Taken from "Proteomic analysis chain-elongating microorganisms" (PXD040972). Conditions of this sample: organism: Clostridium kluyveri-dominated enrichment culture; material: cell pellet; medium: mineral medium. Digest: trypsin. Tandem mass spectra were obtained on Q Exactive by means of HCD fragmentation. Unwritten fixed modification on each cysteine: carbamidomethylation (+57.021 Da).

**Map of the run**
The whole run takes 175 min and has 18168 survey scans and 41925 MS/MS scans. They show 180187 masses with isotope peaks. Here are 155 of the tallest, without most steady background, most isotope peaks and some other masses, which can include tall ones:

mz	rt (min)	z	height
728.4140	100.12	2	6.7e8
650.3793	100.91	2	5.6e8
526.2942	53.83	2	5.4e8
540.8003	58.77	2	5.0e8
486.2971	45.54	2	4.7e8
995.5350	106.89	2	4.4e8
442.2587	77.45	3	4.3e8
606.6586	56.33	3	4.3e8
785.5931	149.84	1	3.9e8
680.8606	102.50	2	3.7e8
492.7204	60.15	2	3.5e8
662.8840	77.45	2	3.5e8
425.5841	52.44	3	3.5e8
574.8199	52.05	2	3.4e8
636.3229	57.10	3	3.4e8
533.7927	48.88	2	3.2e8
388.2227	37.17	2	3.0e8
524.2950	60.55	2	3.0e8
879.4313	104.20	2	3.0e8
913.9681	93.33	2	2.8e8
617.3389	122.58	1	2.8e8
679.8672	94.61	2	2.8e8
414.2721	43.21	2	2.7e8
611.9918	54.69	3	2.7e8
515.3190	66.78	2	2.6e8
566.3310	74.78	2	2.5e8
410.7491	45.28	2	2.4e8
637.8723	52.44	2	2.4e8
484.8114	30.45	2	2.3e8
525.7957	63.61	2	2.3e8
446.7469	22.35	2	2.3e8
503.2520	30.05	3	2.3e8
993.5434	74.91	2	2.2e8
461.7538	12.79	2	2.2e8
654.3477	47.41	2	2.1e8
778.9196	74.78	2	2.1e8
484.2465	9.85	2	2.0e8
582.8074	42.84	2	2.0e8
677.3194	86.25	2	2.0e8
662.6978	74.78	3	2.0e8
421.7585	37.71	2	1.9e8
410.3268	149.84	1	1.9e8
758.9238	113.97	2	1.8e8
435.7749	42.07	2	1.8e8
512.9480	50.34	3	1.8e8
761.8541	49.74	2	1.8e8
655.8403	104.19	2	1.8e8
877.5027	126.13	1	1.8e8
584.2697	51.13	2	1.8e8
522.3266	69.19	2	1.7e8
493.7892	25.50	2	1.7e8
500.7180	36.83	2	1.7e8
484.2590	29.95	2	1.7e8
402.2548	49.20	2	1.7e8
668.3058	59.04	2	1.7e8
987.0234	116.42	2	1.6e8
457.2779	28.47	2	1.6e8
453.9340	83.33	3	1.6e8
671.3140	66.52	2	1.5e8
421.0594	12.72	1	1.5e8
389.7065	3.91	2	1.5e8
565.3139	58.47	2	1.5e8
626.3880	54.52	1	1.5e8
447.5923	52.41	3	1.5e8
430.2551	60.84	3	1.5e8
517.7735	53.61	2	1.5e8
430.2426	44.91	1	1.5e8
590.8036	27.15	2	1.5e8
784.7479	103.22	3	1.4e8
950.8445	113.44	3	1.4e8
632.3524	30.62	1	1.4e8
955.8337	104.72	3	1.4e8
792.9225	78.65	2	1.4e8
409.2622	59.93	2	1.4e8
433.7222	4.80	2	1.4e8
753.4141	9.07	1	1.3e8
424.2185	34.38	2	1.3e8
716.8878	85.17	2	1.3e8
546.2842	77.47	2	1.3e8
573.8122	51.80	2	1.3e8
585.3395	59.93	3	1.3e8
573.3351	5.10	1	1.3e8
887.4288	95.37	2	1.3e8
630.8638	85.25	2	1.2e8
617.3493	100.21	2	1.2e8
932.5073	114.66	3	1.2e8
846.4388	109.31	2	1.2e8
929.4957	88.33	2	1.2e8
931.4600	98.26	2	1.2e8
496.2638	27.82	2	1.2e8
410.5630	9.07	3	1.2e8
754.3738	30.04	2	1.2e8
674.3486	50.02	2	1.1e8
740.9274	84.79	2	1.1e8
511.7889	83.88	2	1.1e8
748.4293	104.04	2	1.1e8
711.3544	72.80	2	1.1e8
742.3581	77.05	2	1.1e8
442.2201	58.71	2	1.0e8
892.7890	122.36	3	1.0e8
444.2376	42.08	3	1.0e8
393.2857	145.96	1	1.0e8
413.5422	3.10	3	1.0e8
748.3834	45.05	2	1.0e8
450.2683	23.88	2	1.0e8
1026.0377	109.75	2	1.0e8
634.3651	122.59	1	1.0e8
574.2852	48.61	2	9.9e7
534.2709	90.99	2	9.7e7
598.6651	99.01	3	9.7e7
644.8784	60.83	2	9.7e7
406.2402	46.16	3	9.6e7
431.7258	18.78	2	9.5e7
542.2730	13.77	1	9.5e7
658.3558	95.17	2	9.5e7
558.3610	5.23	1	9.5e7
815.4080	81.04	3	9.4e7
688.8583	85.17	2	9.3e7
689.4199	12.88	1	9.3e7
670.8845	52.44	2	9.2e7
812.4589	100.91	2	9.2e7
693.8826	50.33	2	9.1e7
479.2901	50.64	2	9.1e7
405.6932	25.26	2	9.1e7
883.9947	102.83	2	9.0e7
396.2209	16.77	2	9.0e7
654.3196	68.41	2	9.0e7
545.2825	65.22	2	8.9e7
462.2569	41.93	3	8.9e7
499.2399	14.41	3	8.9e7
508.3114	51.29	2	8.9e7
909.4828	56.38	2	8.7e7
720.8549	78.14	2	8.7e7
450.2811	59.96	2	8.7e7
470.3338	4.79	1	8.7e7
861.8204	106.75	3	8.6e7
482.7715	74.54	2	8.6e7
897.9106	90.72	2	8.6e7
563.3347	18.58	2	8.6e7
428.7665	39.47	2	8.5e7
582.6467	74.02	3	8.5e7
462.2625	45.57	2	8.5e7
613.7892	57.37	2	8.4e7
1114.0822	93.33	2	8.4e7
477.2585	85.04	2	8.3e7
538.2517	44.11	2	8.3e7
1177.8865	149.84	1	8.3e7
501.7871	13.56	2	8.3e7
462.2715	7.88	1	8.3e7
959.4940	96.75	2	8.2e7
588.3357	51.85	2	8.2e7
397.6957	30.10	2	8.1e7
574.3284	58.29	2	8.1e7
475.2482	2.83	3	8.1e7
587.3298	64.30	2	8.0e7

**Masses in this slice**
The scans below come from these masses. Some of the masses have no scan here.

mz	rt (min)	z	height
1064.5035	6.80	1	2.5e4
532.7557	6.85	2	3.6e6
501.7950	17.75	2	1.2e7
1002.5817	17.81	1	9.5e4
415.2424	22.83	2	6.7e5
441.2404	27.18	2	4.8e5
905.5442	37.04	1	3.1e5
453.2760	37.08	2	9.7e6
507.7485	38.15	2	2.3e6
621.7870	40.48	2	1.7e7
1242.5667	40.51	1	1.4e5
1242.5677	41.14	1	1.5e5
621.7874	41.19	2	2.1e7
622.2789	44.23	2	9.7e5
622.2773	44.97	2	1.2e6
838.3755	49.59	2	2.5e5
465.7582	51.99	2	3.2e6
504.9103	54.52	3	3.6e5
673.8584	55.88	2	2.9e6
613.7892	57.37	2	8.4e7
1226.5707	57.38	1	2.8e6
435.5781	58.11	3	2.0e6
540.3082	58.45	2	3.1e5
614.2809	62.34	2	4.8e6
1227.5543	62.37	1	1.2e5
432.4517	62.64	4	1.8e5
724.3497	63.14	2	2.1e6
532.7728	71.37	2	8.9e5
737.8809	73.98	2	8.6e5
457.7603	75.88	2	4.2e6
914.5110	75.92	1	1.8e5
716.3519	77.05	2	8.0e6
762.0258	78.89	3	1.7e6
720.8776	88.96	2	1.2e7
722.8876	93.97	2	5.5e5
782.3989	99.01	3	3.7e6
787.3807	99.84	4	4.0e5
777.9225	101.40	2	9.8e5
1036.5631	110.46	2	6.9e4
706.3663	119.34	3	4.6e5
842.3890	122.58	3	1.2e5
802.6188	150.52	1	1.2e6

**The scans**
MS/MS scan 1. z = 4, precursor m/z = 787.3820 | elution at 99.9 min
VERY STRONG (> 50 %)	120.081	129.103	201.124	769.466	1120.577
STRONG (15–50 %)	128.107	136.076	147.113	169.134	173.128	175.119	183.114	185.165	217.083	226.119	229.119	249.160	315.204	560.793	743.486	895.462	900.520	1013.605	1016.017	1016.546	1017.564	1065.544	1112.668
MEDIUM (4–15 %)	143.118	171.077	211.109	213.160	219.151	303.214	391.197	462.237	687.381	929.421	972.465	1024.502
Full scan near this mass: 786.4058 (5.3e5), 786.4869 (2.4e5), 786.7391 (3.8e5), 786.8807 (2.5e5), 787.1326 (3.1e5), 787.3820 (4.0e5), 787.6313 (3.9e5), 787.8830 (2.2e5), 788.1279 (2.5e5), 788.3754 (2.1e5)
First choice: VTNTSALEFHIDTDEANACEIKNDALVR (about even)
What each peak is:
120.08 F immonium
173.13 a2+
175.12 y1+
183.11 b2-H2O+
201.12 b2+
687.38 b7+

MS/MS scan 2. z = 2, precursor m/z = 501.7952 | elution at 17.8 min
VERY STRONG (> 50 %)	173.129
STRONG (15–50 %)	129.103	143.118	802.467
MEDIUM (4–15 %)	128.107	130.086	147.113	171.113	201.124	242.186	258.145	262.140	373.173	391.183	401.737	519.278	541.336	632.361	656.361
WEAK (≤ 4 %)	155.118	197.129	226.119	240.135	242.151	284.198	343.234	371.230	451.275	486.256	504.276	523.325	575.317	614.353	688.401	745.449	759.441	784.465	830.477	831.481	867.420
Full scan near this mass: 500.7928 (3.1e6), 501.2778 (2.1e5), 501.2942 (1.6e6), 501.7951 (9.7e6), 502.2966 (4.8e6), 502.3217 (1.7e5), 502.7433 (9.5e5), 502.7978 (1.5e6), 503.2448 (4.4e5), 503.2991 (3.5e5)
First choice: TVGILKEDK (almost certain)
What each peak is:
129.10 y1-H2O+
130.09 y1-NH3+
143.12 internal GI-CO
147.11 y1+
171.11 internal GI
173.13 a2+
201.12 b2+
240.14 b3-H2O+
242.19 internal LK
258.15 b3+
262.14 y2+
284.20 internal GIL
343.23 a4+
371.23 b4+
373.17 y3-H2O+
391.18 y3+
401.74 y7++
451.28 y8++
486.26 internal LKED
519.28 y4+
614.35 y5-H2O+
632.36 y5+
745.45 y6+
802.47 y7+

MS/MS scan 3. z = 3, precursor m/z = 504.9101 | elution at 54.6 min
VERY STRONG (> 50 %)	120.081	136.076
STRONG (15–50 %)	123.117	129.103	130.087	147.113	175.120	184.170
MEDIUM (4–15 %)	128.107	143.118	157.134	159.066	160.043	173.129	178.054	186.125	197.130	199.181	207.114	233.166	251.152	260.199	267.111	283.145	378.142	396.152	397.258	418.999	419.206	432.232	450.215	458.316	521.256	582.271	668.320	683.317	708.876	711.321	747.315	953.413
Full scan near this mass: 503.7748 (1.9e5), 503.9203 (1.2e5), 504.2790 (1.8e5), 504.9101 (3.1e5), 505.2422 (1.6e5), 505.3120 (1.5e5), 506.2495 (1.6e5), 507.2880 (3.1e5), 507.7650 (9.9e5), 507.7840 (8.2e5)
First choice: YFRDEFEEHLK (almost certain)
What each peak is:
120.08 F immonium
129.10 y1-H2O+
130.09 y1-NH3+
136.08 Y immonium
147.11 y1+
251.15 internal HL
260.20 y2+
267.11 internal EH
283.15 a2+
378.14 internal EEH-H2O
396.15 internal EEH
397.26 y3+
419.21 internal FRD
450.22 b3-NH3+
582.27 b4+
683.32 a5+
711.32 b5+

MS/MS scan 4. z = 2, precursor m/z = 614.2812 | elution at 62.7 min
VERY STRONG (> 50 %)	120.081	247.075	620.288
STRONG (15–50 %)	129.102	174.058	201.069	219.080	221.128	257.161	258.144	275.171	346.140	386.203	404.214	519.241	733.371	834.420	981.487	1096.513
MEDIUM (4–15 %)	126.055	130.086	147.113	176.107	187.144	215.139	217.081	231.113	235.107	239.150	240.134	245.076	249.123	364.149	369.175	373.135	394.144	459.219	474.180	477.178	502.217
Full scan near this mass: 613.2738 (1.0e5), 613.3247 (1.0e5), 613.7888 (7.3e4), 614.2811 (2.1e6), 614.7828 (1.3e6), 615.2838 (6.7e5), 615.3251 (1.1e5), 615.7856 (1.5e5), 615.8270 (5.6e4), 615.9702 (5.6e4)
First choice: MDFTLTN[Deamidated]EQK (almost certain)
What each peak is:
120.08 F immonium
129.10 y1-H2O+
130.09 y1-NH3+
147.11 y1+
187.14 internal TL-CO
215.14 internal TL
217.08 internal TN[Deamidated]
219.08 a2+
221.13 internal FT-CO
231.11 internal FT-H2O
245.08 internal N[Deamidated]E
247.08 b2+
249.12 internal FT
257.16 y2-H2O+
258.14 y2-NH3+
275.17 y2+
346.14 internal DFT-H2O
364.15 internal DFT
373.14 internal N[Deamidated]EQ
386.20 y3-H2O+
394.14 b3+
404.21 y3+
474.18 internal TN[Deamidated]EQ
477.18 b4-H2O+
502.22 y4-NH3+
519.24 y4+
620.29 y5+
733.37 y6+
834.42 y7+
981.49 y8+
1096.51 y9+

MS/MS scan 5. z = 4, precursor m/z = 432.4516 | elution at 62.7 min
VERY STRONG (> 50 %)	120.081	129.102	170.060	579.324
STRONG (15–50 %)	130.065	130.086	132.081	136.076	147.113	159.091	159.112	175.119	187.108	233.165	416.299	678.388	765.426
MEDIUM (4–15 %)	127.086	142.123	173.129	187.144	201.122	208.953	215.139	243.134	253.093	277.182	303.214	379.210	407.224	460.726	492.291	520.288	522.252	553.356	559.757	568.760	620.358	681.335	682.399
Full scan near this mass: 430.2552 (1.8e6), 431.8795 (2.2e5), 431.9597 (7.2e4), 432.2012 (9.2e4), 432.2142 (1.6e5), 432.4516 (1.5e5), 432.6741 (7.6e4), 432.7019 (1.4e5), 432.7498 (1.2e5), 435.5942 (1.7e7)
First choice: WMDHIDDMEHLKR at M+1 (almost certain)
What each peak is:
159.09 W immonium
175.12 y1+
277.18 y4++
303.21 y2+
407.22 y6++
416.30 y3+
522.25 y8++
553.36 y4+
682.40 y5+

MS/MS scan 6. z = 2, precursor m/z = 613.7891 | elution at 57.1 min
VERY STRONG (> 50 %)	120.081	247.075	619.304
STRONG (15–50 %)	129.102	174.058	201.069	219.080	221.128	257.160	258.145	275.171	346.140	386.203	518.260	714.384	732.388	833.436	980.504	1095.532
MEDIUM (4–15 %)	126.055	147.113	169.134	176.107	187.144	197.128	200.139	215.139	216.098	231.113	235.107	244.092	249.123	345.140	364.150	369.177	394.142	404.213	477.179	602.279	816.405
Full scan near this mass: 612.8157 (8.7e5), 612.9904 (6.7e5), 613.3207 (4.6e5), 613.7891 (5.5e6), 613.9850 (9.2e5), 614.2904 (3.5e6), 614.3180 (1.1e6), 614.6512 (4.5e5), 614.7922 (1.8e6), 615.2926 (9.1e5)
Against scan 4, this peptide measures about 0.98 Da lighter. The peaks in common include that scan's b2+, b3+, y1+, y2+ and y3+. Moved by the same mass: scan 4's y4+ to 518.26, y5+ to 619.30, y6+ to 732.39, y7+ to 833.44, y8+ to 980.50.
First choice: MDFTLTNEQK (almost certain)
What each peak is:
120.08 F immonium
129.10 y1-H2O+
147.11 y1+
187.14 internal TL-CO
197.13 internal TL-H2O
215.14 internal TL
216.10 internal TN
219.08 a2+
221.13 internal FT-CO
231.11 internal FT-H2O
244.09 internal NE
247.08 b2+
249.12 internal FT
257.16 y2-H2O+
258.15 y2-NH3+
275.17 y2+
345.14 internal TNE
346.14 internal DFT-H2O
364.15 internal DFT
386.20 y3-H2O+
394.14 b3+
404.21 y3+
477.18 b4-H2O+
518.26 y4+
602.28 y5-NH3+
619.30 y5+
714.38 y6-H2O+
732.39 y6+
816.41 y7-NH3+
833.44 y7+
980.50 y8+
1095.53 y9+

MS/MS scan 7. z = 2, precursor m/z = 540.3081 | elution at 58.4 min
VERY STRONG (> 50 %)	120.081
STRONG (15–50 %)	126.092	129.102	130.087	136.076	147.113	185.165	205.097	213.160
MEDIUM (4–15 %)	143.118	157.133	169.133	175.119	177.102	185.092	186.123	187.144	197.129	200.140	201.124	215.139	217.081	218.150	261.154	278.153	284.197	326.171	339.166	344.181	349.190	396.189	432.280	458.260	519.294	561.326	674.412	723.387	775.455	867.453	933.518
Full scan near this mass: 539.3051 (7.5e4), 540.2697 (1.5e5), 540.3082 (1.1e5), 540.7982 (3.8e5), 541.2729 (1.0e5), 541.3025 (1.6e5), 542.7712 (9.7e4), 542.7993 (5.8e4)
First choice: IVAFSSLTNK (about even)
What each peak is:
120.08 F immonium
129.10 y1-H2O+
130.09 y1-NH3+
147.11 y1+
185.17 a2+
187.14 internal LT-CO
197.13 internal LT-H2O
201.12 internal SL
213.16 b2+
215.14 internal LT
261.15 y2+
284.20 b3+
458.26 y4-NH3+
867.45 y8+
933.52 b9+
Probable second peptide in the scan: FGTTIETLAK, charge 2, m/z 540.80; its peaks: b2+ 205.10, y2+ 218.15, y4+ 432.28, y5+ 561.33, y6+ 674.41, y7+ 775.46

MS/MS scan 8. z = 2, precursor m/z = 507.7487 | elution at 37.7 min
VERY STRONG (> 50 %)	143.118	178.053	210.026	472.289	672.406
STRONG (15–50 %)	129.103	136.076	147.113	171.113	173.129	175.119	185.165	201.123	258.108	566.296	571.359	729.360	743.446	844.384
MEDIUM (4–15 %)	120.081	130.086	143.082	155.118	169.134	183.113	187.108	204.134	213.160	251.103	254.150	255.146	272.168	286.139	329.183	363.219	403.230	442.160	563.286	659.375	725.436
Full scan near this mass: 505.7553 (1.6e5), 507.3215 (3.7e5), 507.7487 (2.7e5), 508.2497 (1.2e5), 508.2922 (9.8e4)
First choice: AVDYYVER (almost certain)
What each peak is:
136.08 Y immonium
143.12 a2+
171.11 b2+
175.12 y1+
286.14 b3+
403.23 y3+
442.16 internal DYY
566.30 y4+
729.36 y5+
844.38 y6+

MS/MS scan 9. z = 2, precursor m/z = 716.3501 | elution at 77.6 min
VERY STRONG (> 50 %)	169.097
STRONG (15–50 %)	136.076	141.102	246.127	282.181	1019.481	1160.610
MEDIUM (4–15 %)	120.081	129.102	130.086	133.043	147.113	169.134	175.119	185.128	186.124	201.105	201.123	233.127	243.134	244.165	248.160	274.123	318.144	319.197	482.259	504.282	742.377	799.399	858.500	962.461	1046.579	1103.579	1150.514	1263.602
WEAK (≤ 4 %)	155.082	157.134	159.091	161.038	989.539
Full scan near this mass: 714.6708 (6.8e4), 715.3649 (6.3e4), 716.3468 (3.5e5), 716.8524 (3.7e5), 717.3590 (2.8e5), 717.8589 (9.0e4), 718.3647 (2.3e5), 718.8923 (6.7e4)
First choice: PAIMGYGPYYATK (almost certain)
What each peak is:
129.10 y1-H2O+
130.09 y1-NH3+
136.08 Y immonium
141.10 a2+
147.11 y1+
155.08 internal GP
157.13 internal AI-CO
169.10 b2+
185.13 internal AI
248.16 y2+
282.18 b3+
318.14 internal YGP
319.20 y3+
482.26 y4+
742.38 y6+
799.40 y7+
962.46 y8+
1019.48 y9+
1150.51 y10+
1263.60 y11+

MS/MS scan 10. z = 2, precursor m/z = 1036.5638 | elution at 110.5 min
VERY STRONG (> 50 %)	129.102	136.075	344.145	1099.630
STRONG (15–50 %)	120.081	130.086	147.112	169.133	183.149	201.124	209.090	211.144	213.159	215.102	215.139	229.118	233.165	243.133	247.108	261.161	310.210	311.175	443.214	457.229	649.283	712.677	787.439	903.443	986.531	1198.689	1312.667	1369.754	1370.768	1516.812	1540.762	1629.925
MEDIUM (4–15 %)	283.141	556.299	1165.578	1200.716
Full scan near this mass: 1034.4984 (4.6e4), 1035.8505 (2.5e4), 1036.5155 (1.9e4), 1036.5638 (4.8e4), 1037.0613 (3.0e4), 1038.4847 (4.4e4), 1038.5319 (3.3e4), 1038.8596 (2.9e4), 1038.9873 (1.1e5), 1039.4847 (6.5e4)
First choice: VDEVIFGNVIQAGVGQSLAR (highly likely)
What each peak is:
120.08 F immonium
201.12 internal SL
213.16 internal VI
215.10 b2+
229.12 internal EV
233.17 internal IF-CO
261.16 internal IF
344.15 b3+
443.21 b4+
457.23 internal DEVI
556.30 b5+
787.44 y8+
986.53 y10+
1099.63 y11+
1198.69 y12+
1369.75 y14+
1370.77 y14+ M+1
1516.81 y15+
1629.93 y16+

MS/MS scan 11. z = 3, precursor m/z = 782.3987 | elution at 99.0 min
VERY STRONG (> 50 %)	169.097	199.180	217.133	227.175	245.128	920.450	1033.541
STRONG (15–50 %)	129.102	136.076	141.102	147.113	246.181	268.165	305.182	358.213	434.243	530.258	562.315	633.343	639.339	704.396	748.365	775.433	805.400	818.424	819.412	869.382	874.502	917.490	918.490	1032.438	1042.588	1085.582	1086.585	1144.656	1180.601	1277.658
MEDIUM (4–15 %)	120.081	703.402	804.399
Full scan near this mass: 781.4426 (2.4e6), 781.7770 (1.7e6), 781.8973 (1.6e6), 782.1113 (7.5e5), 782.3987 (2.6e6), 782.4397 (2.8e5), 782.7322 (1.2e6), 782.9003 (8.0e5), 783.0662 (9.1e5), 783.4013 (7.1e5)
First choice: MGHVESEVYLASPAVAAASAVTGK (highly likely)
What each peak is:
129.10 y1-H2O+
136.08 Y immonium
147.11 y1+
305.18 y3+
562.32 y6+
704.40 y8+
775.43 y9+
869.38 b8+
874.50 y10+
1032.44 b9+
1042.59 y12+

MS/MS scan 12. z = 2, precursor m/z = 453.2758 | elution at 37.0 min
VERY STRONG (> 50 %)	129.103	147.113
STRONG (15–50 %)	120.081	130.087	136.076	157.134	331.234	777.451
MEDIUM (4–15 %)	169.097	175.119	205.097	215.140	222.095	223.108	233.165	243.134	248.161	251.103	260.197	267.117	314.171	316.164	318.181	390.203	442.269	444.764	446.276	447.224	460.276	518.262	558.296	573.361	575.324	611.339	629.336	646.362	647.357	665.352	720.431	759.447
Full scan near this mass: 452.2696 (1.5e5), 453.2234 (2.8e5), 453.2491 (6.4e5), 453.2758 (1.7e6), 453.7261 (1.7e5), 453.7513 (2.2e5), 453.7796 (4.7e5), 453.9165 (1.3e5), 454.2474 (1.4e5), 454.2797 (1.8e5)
First choice: KGFIEALK (almost certain)
What each peak is:
120.08 F immonium
129.10 y1-H2O+
130.09 y1-NH3+
147.11 y1+
169.10 b2-NH3+
205.10 internal GF
215.14 internal IE-CO
243.13 internal IE
260.20 y2+
314.17 internal IEA
316.16 b3-NH3+
318.18 internal GFI
331.23 y3+
390.20 internal FIE
442.27 y4-H2O+
444.76 precursor-NH3++
446.28 b4+
447.22 internal GFIE
460.28 y4+
558.30 b5-NH3+
573.36 y5+
575.32 b5+
629.34 b6-NH3+
646.36 b6+
720.43 y6+
759.45 b7+
777.45 y7+

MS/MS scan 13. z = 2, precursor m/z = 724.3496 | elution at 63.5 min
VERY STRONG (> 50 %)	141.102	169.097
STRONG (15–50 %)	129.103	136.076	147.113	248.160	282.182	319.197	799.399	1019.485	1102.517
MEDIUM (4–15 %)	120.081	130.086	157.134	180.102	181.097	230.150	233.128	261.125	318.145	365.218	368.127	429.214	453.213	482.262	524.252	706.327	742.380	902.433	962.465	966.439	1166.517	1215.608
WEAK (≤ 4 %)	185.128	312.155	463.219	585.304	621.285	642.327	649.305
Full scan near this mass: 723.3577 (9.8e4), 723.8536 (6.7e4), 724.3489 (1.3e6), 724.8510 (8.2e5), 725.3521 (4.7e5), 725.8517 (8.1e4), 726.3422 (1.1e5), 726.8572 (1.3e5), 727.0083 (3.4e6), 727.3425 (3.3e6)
Relative to scan 9, this peptide measures about 16.00 Da heavier. Recurring here: scan 9's y1+, y2+, y3+, y4+, y6+, y7+, y8+ and y9+. Moved by the same mass: that scan's y10+ to 1166.52.
First choice: PAIM[Oxidation]GYGPYYATK (almost certain)
What each peak is:
129.10 y1-H2O+
130.09 y1-NH3+
136.08 Y immonium
141.10 a2+
147.11 y1+
157.13 internal AI-CO
169.10 b2+
185.13 internal AI
230.15 y2-H2O+
248.16 y2+
261.13 internal IM[Oxidation]
282.18 b3+
318.15 internal YGP
319.20 y3+
365.22 b4-CH4SO+
368.13 internal M[Oxidation]GY
429.21 b4+
482.26 y4+
585.30 b6-CH4SO+
642.33 b7-CH4SO+
649.31 b6+
706.33 b7+
742.38 y6+
799.40 y7+
962.47 y8+
966.44 b9+
1019.49 y9+
1102.52 y10-CH4SO+
1166.52 y10+
1215.61 y11-CH4SO+

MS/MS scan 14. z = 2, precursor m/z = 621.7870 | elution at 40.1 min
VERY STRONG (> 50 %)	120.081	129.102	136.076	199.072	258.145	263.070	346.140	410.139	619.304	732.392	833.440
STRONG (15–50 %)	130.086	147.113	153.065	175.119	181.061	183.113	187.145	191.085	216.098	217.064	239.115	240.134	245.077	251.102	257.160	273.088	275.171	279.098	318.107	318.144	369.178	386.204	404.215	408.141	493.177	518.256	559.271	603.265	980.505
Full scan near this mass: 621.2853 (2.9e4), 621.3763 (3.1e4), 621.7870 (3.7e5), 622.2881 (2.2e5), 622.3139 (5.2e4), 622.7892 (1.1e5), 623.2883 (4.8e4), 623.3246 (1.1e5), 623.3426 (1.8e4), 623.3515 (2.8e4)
Compared with scan 6, this peptide measures about 16.00 Da heavier. Recurring here: scan 6's y1+, y2+, y3+, y4+, y5+, y6+, y7+ and y8+. Moved by the same mass: scan 6's b2+ to 263.07, b3+ to 410.14.
First choice: M[Oxidation]DFTLTNEQK (almost certain)
What each peak is:
120.08 F immonium
129.10 y1-H2O+
130.09 y1-NH3+
147.11 y1+
199.07 b2-CH4SO+
216.10 internal TN
257.16 y2-H2O+
258.15 y2-NH3+
263.07 b2+
275.17 y2+
346.14 b3-CH4SO+
386.20 y3-H2O+
404.22 y3+
410.14 b3+
493.18 b4-H2O+
518.26 y4+
619.30 y5+
732.39 y6+
833.44 y7+
980.51 y8+

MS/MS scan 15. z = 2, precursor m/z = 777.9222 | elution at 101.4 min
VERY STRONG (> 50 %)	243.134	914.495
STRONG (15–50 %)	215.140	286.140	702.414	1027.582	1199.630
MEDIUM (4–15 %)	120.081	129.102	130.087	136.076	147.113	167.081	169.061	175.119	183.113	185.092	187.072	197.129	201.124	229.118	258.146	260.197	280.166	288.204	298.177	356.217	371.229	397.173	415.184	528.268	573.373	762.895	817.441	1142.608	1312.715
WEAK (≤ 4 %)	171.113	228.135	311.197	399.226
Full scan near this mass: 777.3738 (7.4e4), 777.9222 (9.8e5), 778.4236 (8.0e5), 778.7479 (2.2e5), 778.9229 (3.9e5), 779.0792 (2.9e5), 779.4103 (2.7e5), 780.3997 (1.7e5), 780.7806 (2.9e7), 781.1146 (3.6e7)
First choice: IEIGDLPDETAIIR (almost certain)
What each peak is:
171.11 internal IG
175.12 y1+
201.12 internal DL-CO
215.14 a2+
229.12 internal DL
243.13 b2+
286.14 internal IGD
288.20 y2+
356.22 b3+
399.23 internal IGDL
415.18 internal EIGD
528.27 b5+
573.37 y5+
702.41 y6+
817.44 y7+
914.50 y8+
1027.58 y9+
1142.61 y10+
1199.63 y11+
1312.72 y12+

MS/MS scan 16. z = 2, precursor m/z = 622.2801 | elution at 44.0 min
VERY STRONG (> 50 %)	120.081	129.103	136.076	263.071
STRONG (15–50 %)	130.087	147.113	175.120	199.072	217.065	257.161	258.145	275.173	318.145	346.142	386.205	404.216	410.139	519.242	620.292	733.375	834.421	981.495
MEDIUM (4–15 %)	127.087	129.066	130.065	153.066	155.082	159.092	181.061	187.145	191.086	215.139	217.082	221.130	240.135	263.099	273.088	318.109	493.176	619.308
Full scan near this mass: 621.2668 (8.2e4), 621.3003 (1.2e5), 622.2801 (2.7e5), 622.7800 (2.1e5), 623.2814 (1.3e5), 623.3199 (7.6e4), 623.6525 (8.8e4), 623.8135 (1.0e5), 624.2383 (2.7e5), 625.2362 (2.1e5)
Relative to scan 14, the neutral mass is about 0.99 Da heavier. Shared peaks include scan 14's b2+, b3+, y1+, y2+ and y3+. Shifted by that mass: scan 14's y4+ to 519.24, y5+ to 620.29, y6+ to 733.38, y7+ to 834.42, y8+ to 981.50.
First choice: M[Oxidation]DFTLTN[Deamidated]EQK (almost certain)
What each peak is:
120.08 F immonium
129.10 y1-H2O+
130.09 y1-NH3+
147.11 y1+
187.15 internal TL-CO
199.07 b2-CH4SO+
215.14 internal TL
217.08 internal TN[Deamidated]
257.16 y2-H2O+
258.15 y2-NH3+
263.07 b2+
275.17 y2+
346.14 b3-CH4SO+
386.21 y3-H2O+
404.22 y3+
410.14 b3+
493.18 b4-H2O+
519.24 y4+
620.29 y5+
733.38 y6+
834.42 y7+
981.50 y8+

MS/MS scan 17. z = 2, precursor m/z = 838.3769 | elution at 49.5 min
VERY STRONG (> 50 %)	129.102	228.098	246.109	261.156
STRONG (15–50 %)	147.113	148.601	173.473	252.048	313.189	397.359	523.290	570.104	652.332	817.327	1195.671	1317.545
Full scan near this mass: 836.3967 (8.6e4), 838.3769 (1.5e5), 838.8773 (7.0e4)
First choice: SGTLNDEGSYEYVNK (highly likely)
What each peak is:
129.10 y1-H2O+
147.11 y1+
228.10 b3-H2O+
246.11 b3+
261.16 y2+
523.29 y4+
652.33 y5+
1317.55 y11+

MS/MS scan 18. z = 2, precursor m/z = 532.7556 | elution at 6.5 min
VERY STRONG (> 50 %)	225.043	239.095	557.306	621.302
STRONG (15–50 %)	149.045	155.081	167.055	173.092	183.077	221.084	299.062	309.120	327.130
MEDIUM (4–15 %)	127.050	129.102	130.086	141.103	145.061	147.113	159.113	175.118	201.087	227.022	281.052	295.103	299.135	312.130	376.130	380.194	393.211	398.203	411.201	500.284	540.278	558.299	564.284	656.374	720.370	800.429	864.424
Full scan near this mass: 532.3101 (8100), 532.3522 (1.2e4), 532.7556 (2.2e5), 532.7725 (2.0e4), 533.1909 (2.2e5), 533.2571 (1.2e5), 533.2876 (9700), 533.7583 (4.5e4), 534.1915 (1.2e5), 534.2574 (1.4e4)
First choice: EAGSVGGNM[Oxidation]VK (almost certain)
What each peak is:
129.10 y1-H2O+
130.09 y1-NH3+
147.11 y1+
173.09 a2+
183.08 b2-H2O+
201.09 b2+
327.13 b4-H2O+
376.13 internal GGNM[Oxidation]
500.28 y5-CH4SO+
557.31 y6-CH4SO+
564.28 y5+
621.30 y6+
656.37 y7-CH4SO+
720.37 y7+
800.43 y9-CH4SO+
864.42 y9+

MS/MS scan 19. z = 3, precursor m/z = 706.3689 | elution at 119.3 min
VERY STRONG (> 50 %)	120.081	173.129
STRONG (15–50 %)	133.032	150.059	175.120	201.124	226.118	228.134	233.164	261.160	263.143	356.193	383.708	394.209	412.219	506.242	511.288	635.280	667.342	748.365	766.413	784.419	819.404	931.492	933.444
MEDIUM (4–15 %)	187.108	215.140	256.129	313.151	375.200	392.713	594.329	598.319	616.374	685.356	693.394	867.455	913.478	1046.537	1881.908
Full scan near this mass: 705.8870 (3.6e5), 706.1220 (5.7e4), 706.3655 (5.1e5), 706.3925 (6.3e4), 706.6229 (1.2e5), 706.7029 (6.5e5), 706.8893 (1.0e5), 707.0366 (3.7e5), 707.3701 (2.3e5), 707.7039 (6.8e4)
First choice: LNQIGTLTETLNAIEMAER (almost certain)
What each peak is:
175.12 y1+
228.13 b2+
356.19 b3+
375.20 y3+
506.24 y4+
635.28 y5+
748.37 y6+
819.40 y7+
933.44 y8+
1046.54 y9+

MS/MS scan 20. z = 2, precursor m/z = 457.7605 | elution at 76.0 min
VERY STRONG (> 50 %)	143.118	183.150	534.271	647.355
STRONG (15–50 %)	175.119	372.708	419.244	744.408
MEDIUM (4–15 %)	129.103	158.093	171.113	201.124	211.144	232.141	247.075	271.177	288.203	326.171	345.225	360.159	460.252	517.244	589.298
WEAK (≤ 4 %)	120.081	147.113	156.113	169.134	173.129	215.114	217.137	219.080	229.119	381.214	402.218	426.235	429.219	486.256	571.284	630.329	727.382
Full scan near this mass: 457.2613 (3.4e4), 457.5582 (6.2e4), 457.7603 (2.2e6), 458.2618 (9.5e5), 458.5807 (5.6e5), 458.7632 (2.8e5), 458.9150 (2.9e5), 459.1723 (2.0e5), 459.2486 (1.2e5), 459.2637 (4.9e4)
First choice: GIPIDMLR (almost certain)
What each peak is:
143.12 a2+
158.09 y1-NH3+
171.11 b2+
175.12 y1+
183.15 internal IP-CO
211.14 internal IP
219.08 internal DM-CO
247.08 internal DM
271.18 y2-NH3+
288.20 y2+
326.17 internal PID
360.16 internal IDM
372.71 y6++
402.22 y3-NH3+
419.24 y3+
517.24 y4-NH3+
534.27 y4+
630.33 y5-NH3+
647.36 y5+
727.38 y6-NH3+
744.41 y6+
Probable second peptide in the scan: DLKEVSLEDLGR, charge 3, m/z 458.58; its peaks: b2+ 229.12, y2+ 232.14, y3+ 345.23, y4+ 460.25, b4+ 486.26, y5+ 589.30

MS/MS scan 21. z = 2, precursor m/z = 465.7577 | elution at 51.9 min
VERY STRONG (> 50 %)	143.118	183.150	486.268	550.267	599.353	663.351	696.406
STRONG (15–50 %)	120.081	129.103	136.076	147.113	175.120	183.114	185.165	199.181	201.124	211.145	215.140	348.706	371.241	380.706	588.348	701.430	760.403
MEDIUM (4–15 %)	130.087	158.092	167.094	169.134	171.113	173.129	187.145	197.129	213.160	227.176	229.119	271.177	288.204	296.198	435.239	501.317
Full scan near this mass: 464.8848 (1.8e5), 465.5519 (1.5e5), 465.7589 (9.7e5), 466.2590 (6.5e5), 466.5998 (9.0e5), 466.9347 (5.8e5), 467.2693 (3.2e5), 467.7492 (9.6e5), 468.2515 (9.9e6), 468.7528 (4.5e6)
Against scan 20, the neutral mass is about 15.99 Da heavier. Recurring here: that scan's b2+, y1+ and y2+. Moved by the same mass, divided by the ion's charge: scan 20's y3+ to 435.24, y4+ to 550.27, y5+ to 663.35, y6+ to 760.40, y6++ to 380.71.
First choice: GIPIDM[Oxidation]LR (almost certain)
What each peak is:
143.12 a2+
158.09 y1-NH3+
171.11 b2+
175.12 y1+
271.18 y2-NH3+
288.20 y2+
348.71 y6-CH4SO++
371.24 y3-CH4SO+
380.71 y6++
435.24 y3+
486.27 y4-CH4SO+
550.27 y4+
599.35 y5-CH4SO+
663.35 y5+
696.41 y6-CH4SO+
760.40 y6+

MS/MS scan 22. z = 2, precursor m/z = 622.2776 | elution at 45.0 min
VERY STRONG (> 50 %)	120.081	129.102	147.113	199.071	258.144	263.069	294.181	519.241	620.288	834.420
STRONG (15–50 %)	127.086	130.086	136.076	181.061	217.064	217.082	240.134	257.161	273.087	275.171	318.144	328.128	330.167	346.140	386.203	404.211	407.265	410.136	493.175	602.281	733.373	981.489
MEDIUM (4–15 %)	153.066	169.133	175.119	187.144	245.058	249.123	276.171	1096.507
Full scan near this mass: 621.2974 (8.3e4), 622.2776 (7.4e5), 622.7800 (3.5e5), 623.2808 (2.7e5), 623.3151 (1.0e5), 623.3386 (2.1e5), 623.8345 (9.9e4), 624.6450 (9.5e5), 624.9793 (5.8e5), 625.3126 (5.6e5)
The same precursor as scan 16. Recurring here: scan 16's y1+, y2+, y3+, y4+, y5+, y6+, y7+ and y8+.
First choice: M[Oxidation]DFTLTN[Deamidated]EQK (almost certain)
What each peak is:
120.08 F immonium
129.10 y1-H2O+
130.09 y1-NH3+
147.11 y1+
199.07 b2-CH4SO+
217.08 internal TN[Deamidated]
245.06 b2-H2O+
249.12 internal FT
257.16 y2-H2O+
258.14 y2-NH3+
263.07 b2+
275.17 y2+
330.17 internal LTN[Deamidated]
346.14 b3-CH4SO+
386.20 y3-H2O+
404.21 y3+
410.14 b3+
493.18 b4-H2O+
519.24 y4+
602.28 y5-H2O+
620.29 y5+
733.37 y6+
834.42 y7+
981.49 y8+
1096.51 y9+

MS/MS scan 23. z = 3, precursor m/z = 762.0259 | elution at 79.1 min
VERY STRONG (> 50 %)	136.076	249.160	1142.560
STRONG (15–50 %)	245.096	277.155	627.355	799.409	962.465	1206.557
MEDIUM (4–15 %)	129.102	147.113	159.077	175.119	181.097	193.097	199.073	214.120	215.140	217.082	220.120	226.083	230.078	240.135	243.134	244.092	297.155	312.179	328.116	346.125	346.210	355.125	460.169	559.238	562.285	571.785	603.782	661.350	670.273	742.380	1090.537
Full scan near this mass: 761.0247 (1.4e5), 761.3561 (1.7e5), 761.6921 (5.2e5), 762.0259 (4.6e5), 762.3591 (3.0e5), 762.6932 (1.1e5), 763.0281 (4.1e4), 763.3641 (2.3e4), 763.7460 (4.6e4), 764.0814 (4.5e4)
First choice: YILESEENVPM[Oxidation]YGDTTIHR at M+1 (highly likely)
What each peak is:
136.08 Y immonium
175.12 y1+
199.07 internal ES-H2O
214.12 internal NV
215.14 internal TI
217.08 internal ES
226.08 internal EN-H2O
243.13 internal LE
244.09 internal EN
245.10 internal PM[Oxidation]
249.16 a2+
277.16 b2+
312.18 y2+
328.12 internal ESE-H2O
346.13 internal ESE
460.17 internal SEEN
571.79 y10-CH4SO++
603.78 y10++
627.36 y5+
742.38 y6+
799.41 y7+
962.47 y8+
1142.56 y10-CH4SO+
1206.56 y10+

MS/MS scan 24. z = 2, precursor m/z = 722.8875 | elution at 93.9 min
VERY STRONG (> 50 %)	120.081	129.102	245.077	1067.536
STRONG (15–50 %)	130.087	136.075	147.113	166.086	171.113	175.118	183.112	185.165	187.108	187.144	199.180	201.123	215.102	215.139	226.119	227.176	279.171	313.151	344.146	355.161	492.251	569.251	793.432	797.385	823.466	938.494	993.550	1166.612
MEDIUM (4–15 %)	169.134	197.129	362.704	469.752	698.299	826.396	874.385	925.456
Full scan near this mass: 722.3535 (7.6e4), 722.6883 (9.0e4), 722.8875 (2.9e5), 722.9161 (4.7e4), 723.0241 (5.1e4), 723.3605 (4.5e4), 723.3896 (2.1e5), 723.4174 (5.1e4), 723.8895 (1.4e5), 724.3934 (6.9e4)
First choice: AGIKPEQVDEVIF (almost certain)
What each peak is:
120.08 F immonium
166.09 y1+
279.17 y2+
344.15 internal VDE
355.16 internal PEQ
362.70 b7++
469.75 b9++
698.30 internal PEQVDE
823.47 b8+
938.49 b9+
1067.54 b10+
1166.61 b11+

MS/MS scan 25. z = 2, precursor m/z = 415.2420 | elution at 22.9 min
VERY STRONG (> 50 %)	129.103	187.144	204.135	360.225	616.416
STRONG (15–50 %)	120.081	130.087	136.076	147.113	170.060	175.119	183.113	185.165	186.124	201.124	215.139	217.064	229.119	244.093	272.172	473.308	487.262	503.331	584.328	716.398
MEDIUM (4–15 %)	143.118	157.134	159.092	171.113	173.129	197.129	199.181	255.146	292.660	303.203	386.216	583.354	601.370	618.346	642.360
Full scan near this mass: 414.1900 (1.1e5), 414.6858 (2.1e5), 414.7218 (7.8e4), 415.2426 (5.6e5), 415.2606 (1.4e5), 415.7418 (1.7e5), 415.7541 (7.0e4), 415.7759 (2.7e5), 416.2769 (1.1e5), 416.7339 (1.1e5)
First choice: LDQIGVGK (almost certain)
What each peak is:
129.10 y1-H2O+
130.09 y1-NH3+
147.11 y1+
186.12 y2-H2O+
201.12 a2+
204.14 y2+
229.12 b2+
303.20 y3+
360.23 y4+
473.31 y5+
601.37 y6+
716.40 y7+

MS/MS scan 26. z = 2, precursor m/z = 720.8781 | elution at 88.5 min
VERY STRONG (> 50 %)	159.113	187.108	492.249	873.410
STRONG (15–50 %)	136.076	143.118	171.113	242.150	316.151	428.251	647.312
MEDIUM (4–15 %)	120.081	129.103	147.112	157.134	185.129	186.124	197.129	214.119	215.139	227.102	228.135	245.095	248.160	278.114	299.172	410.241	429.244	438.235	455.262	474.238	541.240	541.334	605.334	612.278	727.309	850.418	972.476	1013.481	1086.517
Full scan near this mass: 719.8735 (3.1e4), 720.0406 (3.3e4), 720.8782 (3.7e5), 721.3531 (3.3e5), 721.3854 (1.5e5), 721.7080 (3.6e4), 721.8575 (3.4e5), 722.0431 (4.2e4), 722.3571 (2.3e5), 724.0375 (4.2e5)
First choice: GIAINVPEWQADK (almost certain)
What each peak is:
129.10 y1-H2O+
143.12 a2+
147.11 y1+
171.11 b2+
242.15 b3+
299.17 internal AIN
316.15 y3-NH3+
541.24 internal PEWQ
612.28 internal PEWQA
647.31 y5+
873.41 y7+
972.48 y8+
1086.52 y9+

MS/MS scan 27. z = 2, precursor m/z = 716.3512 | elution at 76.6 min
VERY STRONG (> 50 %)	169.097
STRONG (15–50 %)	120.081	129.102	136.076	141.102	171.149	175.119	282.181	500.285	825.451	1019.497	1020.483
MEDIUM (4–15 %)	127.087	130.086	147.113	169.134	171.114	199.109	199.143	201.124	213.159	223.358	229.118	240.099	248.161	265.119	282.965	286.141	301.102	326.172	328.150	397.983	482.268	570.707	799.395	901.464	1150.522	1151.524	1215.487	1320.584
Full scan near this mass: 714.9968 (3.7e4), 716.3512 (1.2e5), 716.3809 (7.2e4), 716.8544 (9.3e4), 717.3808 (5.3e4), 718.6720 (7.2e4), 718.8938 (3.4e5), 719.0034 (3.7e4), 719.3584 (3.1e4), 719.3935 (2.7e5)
Same precursor as scan 9. Recurring here: scan 9's b2+, b3+, y1+, y2+, y7+ and y10+.
First choice: PAIMGYGPYYATK (almost certain)
What each peak is:
129.10 y1-H2O+
130.09 y1-NH3+
136.08 Y immonium
141.10 a2+
147.11 y1+
169.10 b2+
248.16 y2+
282.18 b3+
799.40 y7+
1150.52 y10+
1151.52 y10+ M+1

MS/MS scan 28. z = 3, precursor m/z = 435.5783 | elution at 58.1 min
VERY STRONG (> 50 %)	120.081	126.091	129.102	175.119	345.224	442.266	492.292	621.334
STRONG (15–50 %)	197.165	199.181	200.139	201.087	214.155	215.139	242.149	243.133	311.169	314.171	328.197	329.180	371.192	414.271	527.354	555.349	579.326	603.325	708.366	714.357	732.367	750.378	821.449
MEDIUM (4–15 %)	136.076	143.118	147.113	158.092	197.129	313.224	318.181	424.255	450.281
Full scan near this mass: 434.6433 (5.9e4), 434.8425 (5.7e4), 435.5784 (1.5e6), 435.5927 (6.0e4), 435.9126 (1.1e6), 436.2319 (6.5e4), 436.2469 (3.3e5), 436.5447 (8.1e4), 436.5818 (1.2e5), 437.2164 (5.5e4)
First choice: KLEAIEADFLR (about even)
What each peak is:
120.08 F immonium
158.09 y1-NH3+
175.12 y1+
201.09 internal EA
215.14 internal LE-CO
243.13 internal LE
311.17 y5++
314.17 internal LEA
414.27 a4+
424.26 b4-H2O+
442.27 b4+
527.35 a5+
555.35 b5+
603.33 y5-H2O+
621.33 y5+
732.37 y6-H2O+
750.38 y6+

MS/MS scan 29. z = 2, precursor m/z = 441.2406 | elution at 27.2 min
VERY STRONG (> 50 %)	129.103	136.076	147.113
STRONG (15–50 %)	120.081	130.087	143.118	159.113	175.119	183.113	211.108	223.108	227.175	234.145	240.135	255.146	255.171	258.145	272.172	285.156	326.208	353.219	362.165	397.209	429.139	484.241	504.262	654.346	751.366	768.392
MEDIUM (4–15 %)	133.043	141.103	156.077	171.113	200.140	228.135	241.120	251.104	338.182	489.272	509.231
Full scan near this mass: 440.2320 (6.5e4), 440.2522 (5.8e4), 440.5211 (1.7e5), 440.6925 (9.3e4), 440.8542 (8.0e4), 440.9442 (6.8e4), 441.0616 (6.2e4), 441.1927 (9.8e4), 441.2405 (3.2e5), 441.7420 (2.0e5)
First choice: INGLSYSK (about even); or LNGLSYSK (about even)
What each peak is, taking the likeliest candidate:
129.10 y1-H2O+
130.09 y1-NH3+
136.08 Y immonium
143.12 internal GL-CO
147.11 y1+
171.11 internal GL
200.14 a2+
211.11 b2-NH3+
223.11 internal SY-CO
228.14 b2+
234.15 y2+
240.14 internal GLS-H2O
251.10 internal SY
258.15 internal GLS
285.16 b3+
397.21 y3+
484.24 y4+
654.35 y6+
751.37 y7-NH3+
768.39 y7+

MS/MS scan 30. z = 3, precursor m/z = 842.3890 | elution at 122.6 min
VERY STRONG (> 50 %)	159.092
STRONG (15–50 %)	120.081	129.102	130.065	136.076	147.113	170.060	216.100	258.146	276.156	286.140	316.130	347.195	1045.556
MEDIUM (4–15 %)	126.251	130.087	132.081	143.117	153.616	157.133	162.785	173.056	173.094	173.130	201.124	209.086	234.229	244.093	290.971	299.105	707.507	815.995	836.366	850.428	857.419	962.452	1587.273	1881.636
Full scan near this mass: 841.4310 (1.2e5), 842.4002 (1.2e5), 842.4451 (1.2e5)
First choice: no confident match

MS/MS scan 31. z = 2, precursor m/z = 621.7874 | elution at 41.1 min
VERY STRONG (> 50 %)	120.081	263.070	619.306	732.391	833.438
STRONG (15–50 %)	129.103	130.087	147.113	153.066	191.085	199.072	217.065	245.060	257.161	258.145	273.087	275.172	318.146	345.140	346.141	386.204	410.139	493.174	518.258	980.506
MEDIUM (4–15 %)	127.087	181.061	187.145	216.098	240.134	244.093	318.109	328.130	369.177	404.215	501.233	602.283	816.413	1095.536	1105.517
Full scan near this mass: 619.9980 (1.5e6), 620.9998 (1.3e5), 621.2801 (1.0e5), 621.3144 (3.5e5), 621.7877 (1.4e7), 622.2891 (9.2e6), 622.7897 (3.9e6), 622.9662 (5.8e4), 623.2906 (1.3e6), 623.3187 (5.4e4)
The same precursor as scan 14. The peaks in common include scan 14's y1+, y2+, y3+, y4+, y5+, y6+, y7+ and y8+.
First choice: M[Oxidation]DFTLTNEQK (almost certain)
What each peak is:
120.08 F immonium
129.10 y1-H2O+
130.09 y1-NH3+
147.11 y1+
199.07 b2-CH4SO+
216.10 internal TN
244.09 internal NE
245.06 b2-H2O+
257.16 y2-H2O+
258.15 y2-NH3+
263.07 b2+
275.17 y2+
345.14 internal TNE
346.14 b3-CH4SO+
386.20 y3-H2O+
404.22 y3+
410.14 b3+
493.17 b4-H2O+
501.23 y4-NH3+
518.26 y4+
602.28 y5-NH3+
619.31 y5+
732.39 y6+
816.41 y7-NH3+
833.44 y7+
980.51 y8+
1095.54 y9+

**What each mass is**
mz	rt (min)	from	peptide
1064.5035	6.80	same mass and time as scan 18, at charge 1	EAGSVGGNM[Oxidation]VK
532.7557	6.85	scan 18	EAGSVGGNM[Oxidation]VK
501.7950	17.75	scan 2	TVGILKEDK
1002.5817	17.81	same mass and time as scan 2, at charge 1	TVGILKEDK
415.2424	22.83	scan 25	LDQIGVGK
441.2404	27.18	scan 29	INGLSYSK (I or L uncertain)
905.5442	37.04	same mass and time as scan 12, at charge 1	KGFIEALK
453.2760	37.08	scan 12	KGFIEALK
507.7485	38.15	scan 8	AVDYYVER
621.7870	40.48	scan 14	M[Oxidation]DFTLTNEQK
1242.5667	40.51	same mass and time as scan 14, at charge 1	M[Oxidation]DFTLTNEQK
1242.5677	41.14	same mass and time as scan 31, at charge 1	M[Oxidation]DFTLTNEQK
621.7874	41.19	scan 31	M[Oxidation]DFTLTNEQK
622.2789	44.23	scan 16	M[Oxidation]DFTLTN[Deamidated]EQK
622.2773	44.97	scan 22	M[Oxidation]DFTLTN[Deamidated]EQK
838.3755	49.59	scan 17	SGTLNDEGSYEYVNK
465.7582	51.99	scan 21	GIPIDM[Oxidation]LR
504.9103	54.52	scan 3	YFRDEFEEHLK
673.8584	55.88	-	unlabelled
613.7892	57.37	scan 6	MDFTLTNEQK
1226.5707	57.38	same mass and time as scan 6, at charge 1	MDFTLTNEQK
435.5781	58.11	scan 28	KLEAIEADFLR (only a guess)
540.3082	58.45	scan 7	IVAFSSLTNK (uncertain)
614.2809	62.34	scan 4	MDFTLTN[Deamidated]EQK
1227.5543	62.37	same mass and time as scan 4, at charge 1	MDFTLTN[Deamidated]EQK
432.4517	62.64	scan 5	WMDHIDDMEHLKR at M+1
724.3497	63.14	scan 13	PAIM[Oxidation]GYGPYYATK
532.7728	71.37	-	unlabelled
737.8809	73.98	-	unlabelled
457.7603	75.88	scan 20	GIPIDMLR
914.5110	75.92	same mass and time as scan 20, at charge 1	GIPIDMLR
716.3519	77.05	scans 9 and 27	PAIMGYGPYYATK
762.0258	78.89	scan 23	YILESEENVPM[Oxidation]YGDTTIHR at M+1
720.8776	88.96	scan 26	GIAINVPEWQADK
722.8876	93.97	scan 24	AGIKPEQVDEVIF
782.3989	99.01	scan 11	MGHVESEVYLASPAVAAASAVTGK
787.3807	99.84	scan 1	VTNTSALEFHIDTDEANACEIKNDALVR (uncertain)
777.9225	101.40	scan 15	IEIGDLPDETAIIR
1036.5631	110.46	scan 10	VDEVIFGNVIQAGVGQSLAR
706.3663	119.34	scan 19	LNQIGTLTETLNAIEMAER
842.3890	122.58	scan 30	unlabelled
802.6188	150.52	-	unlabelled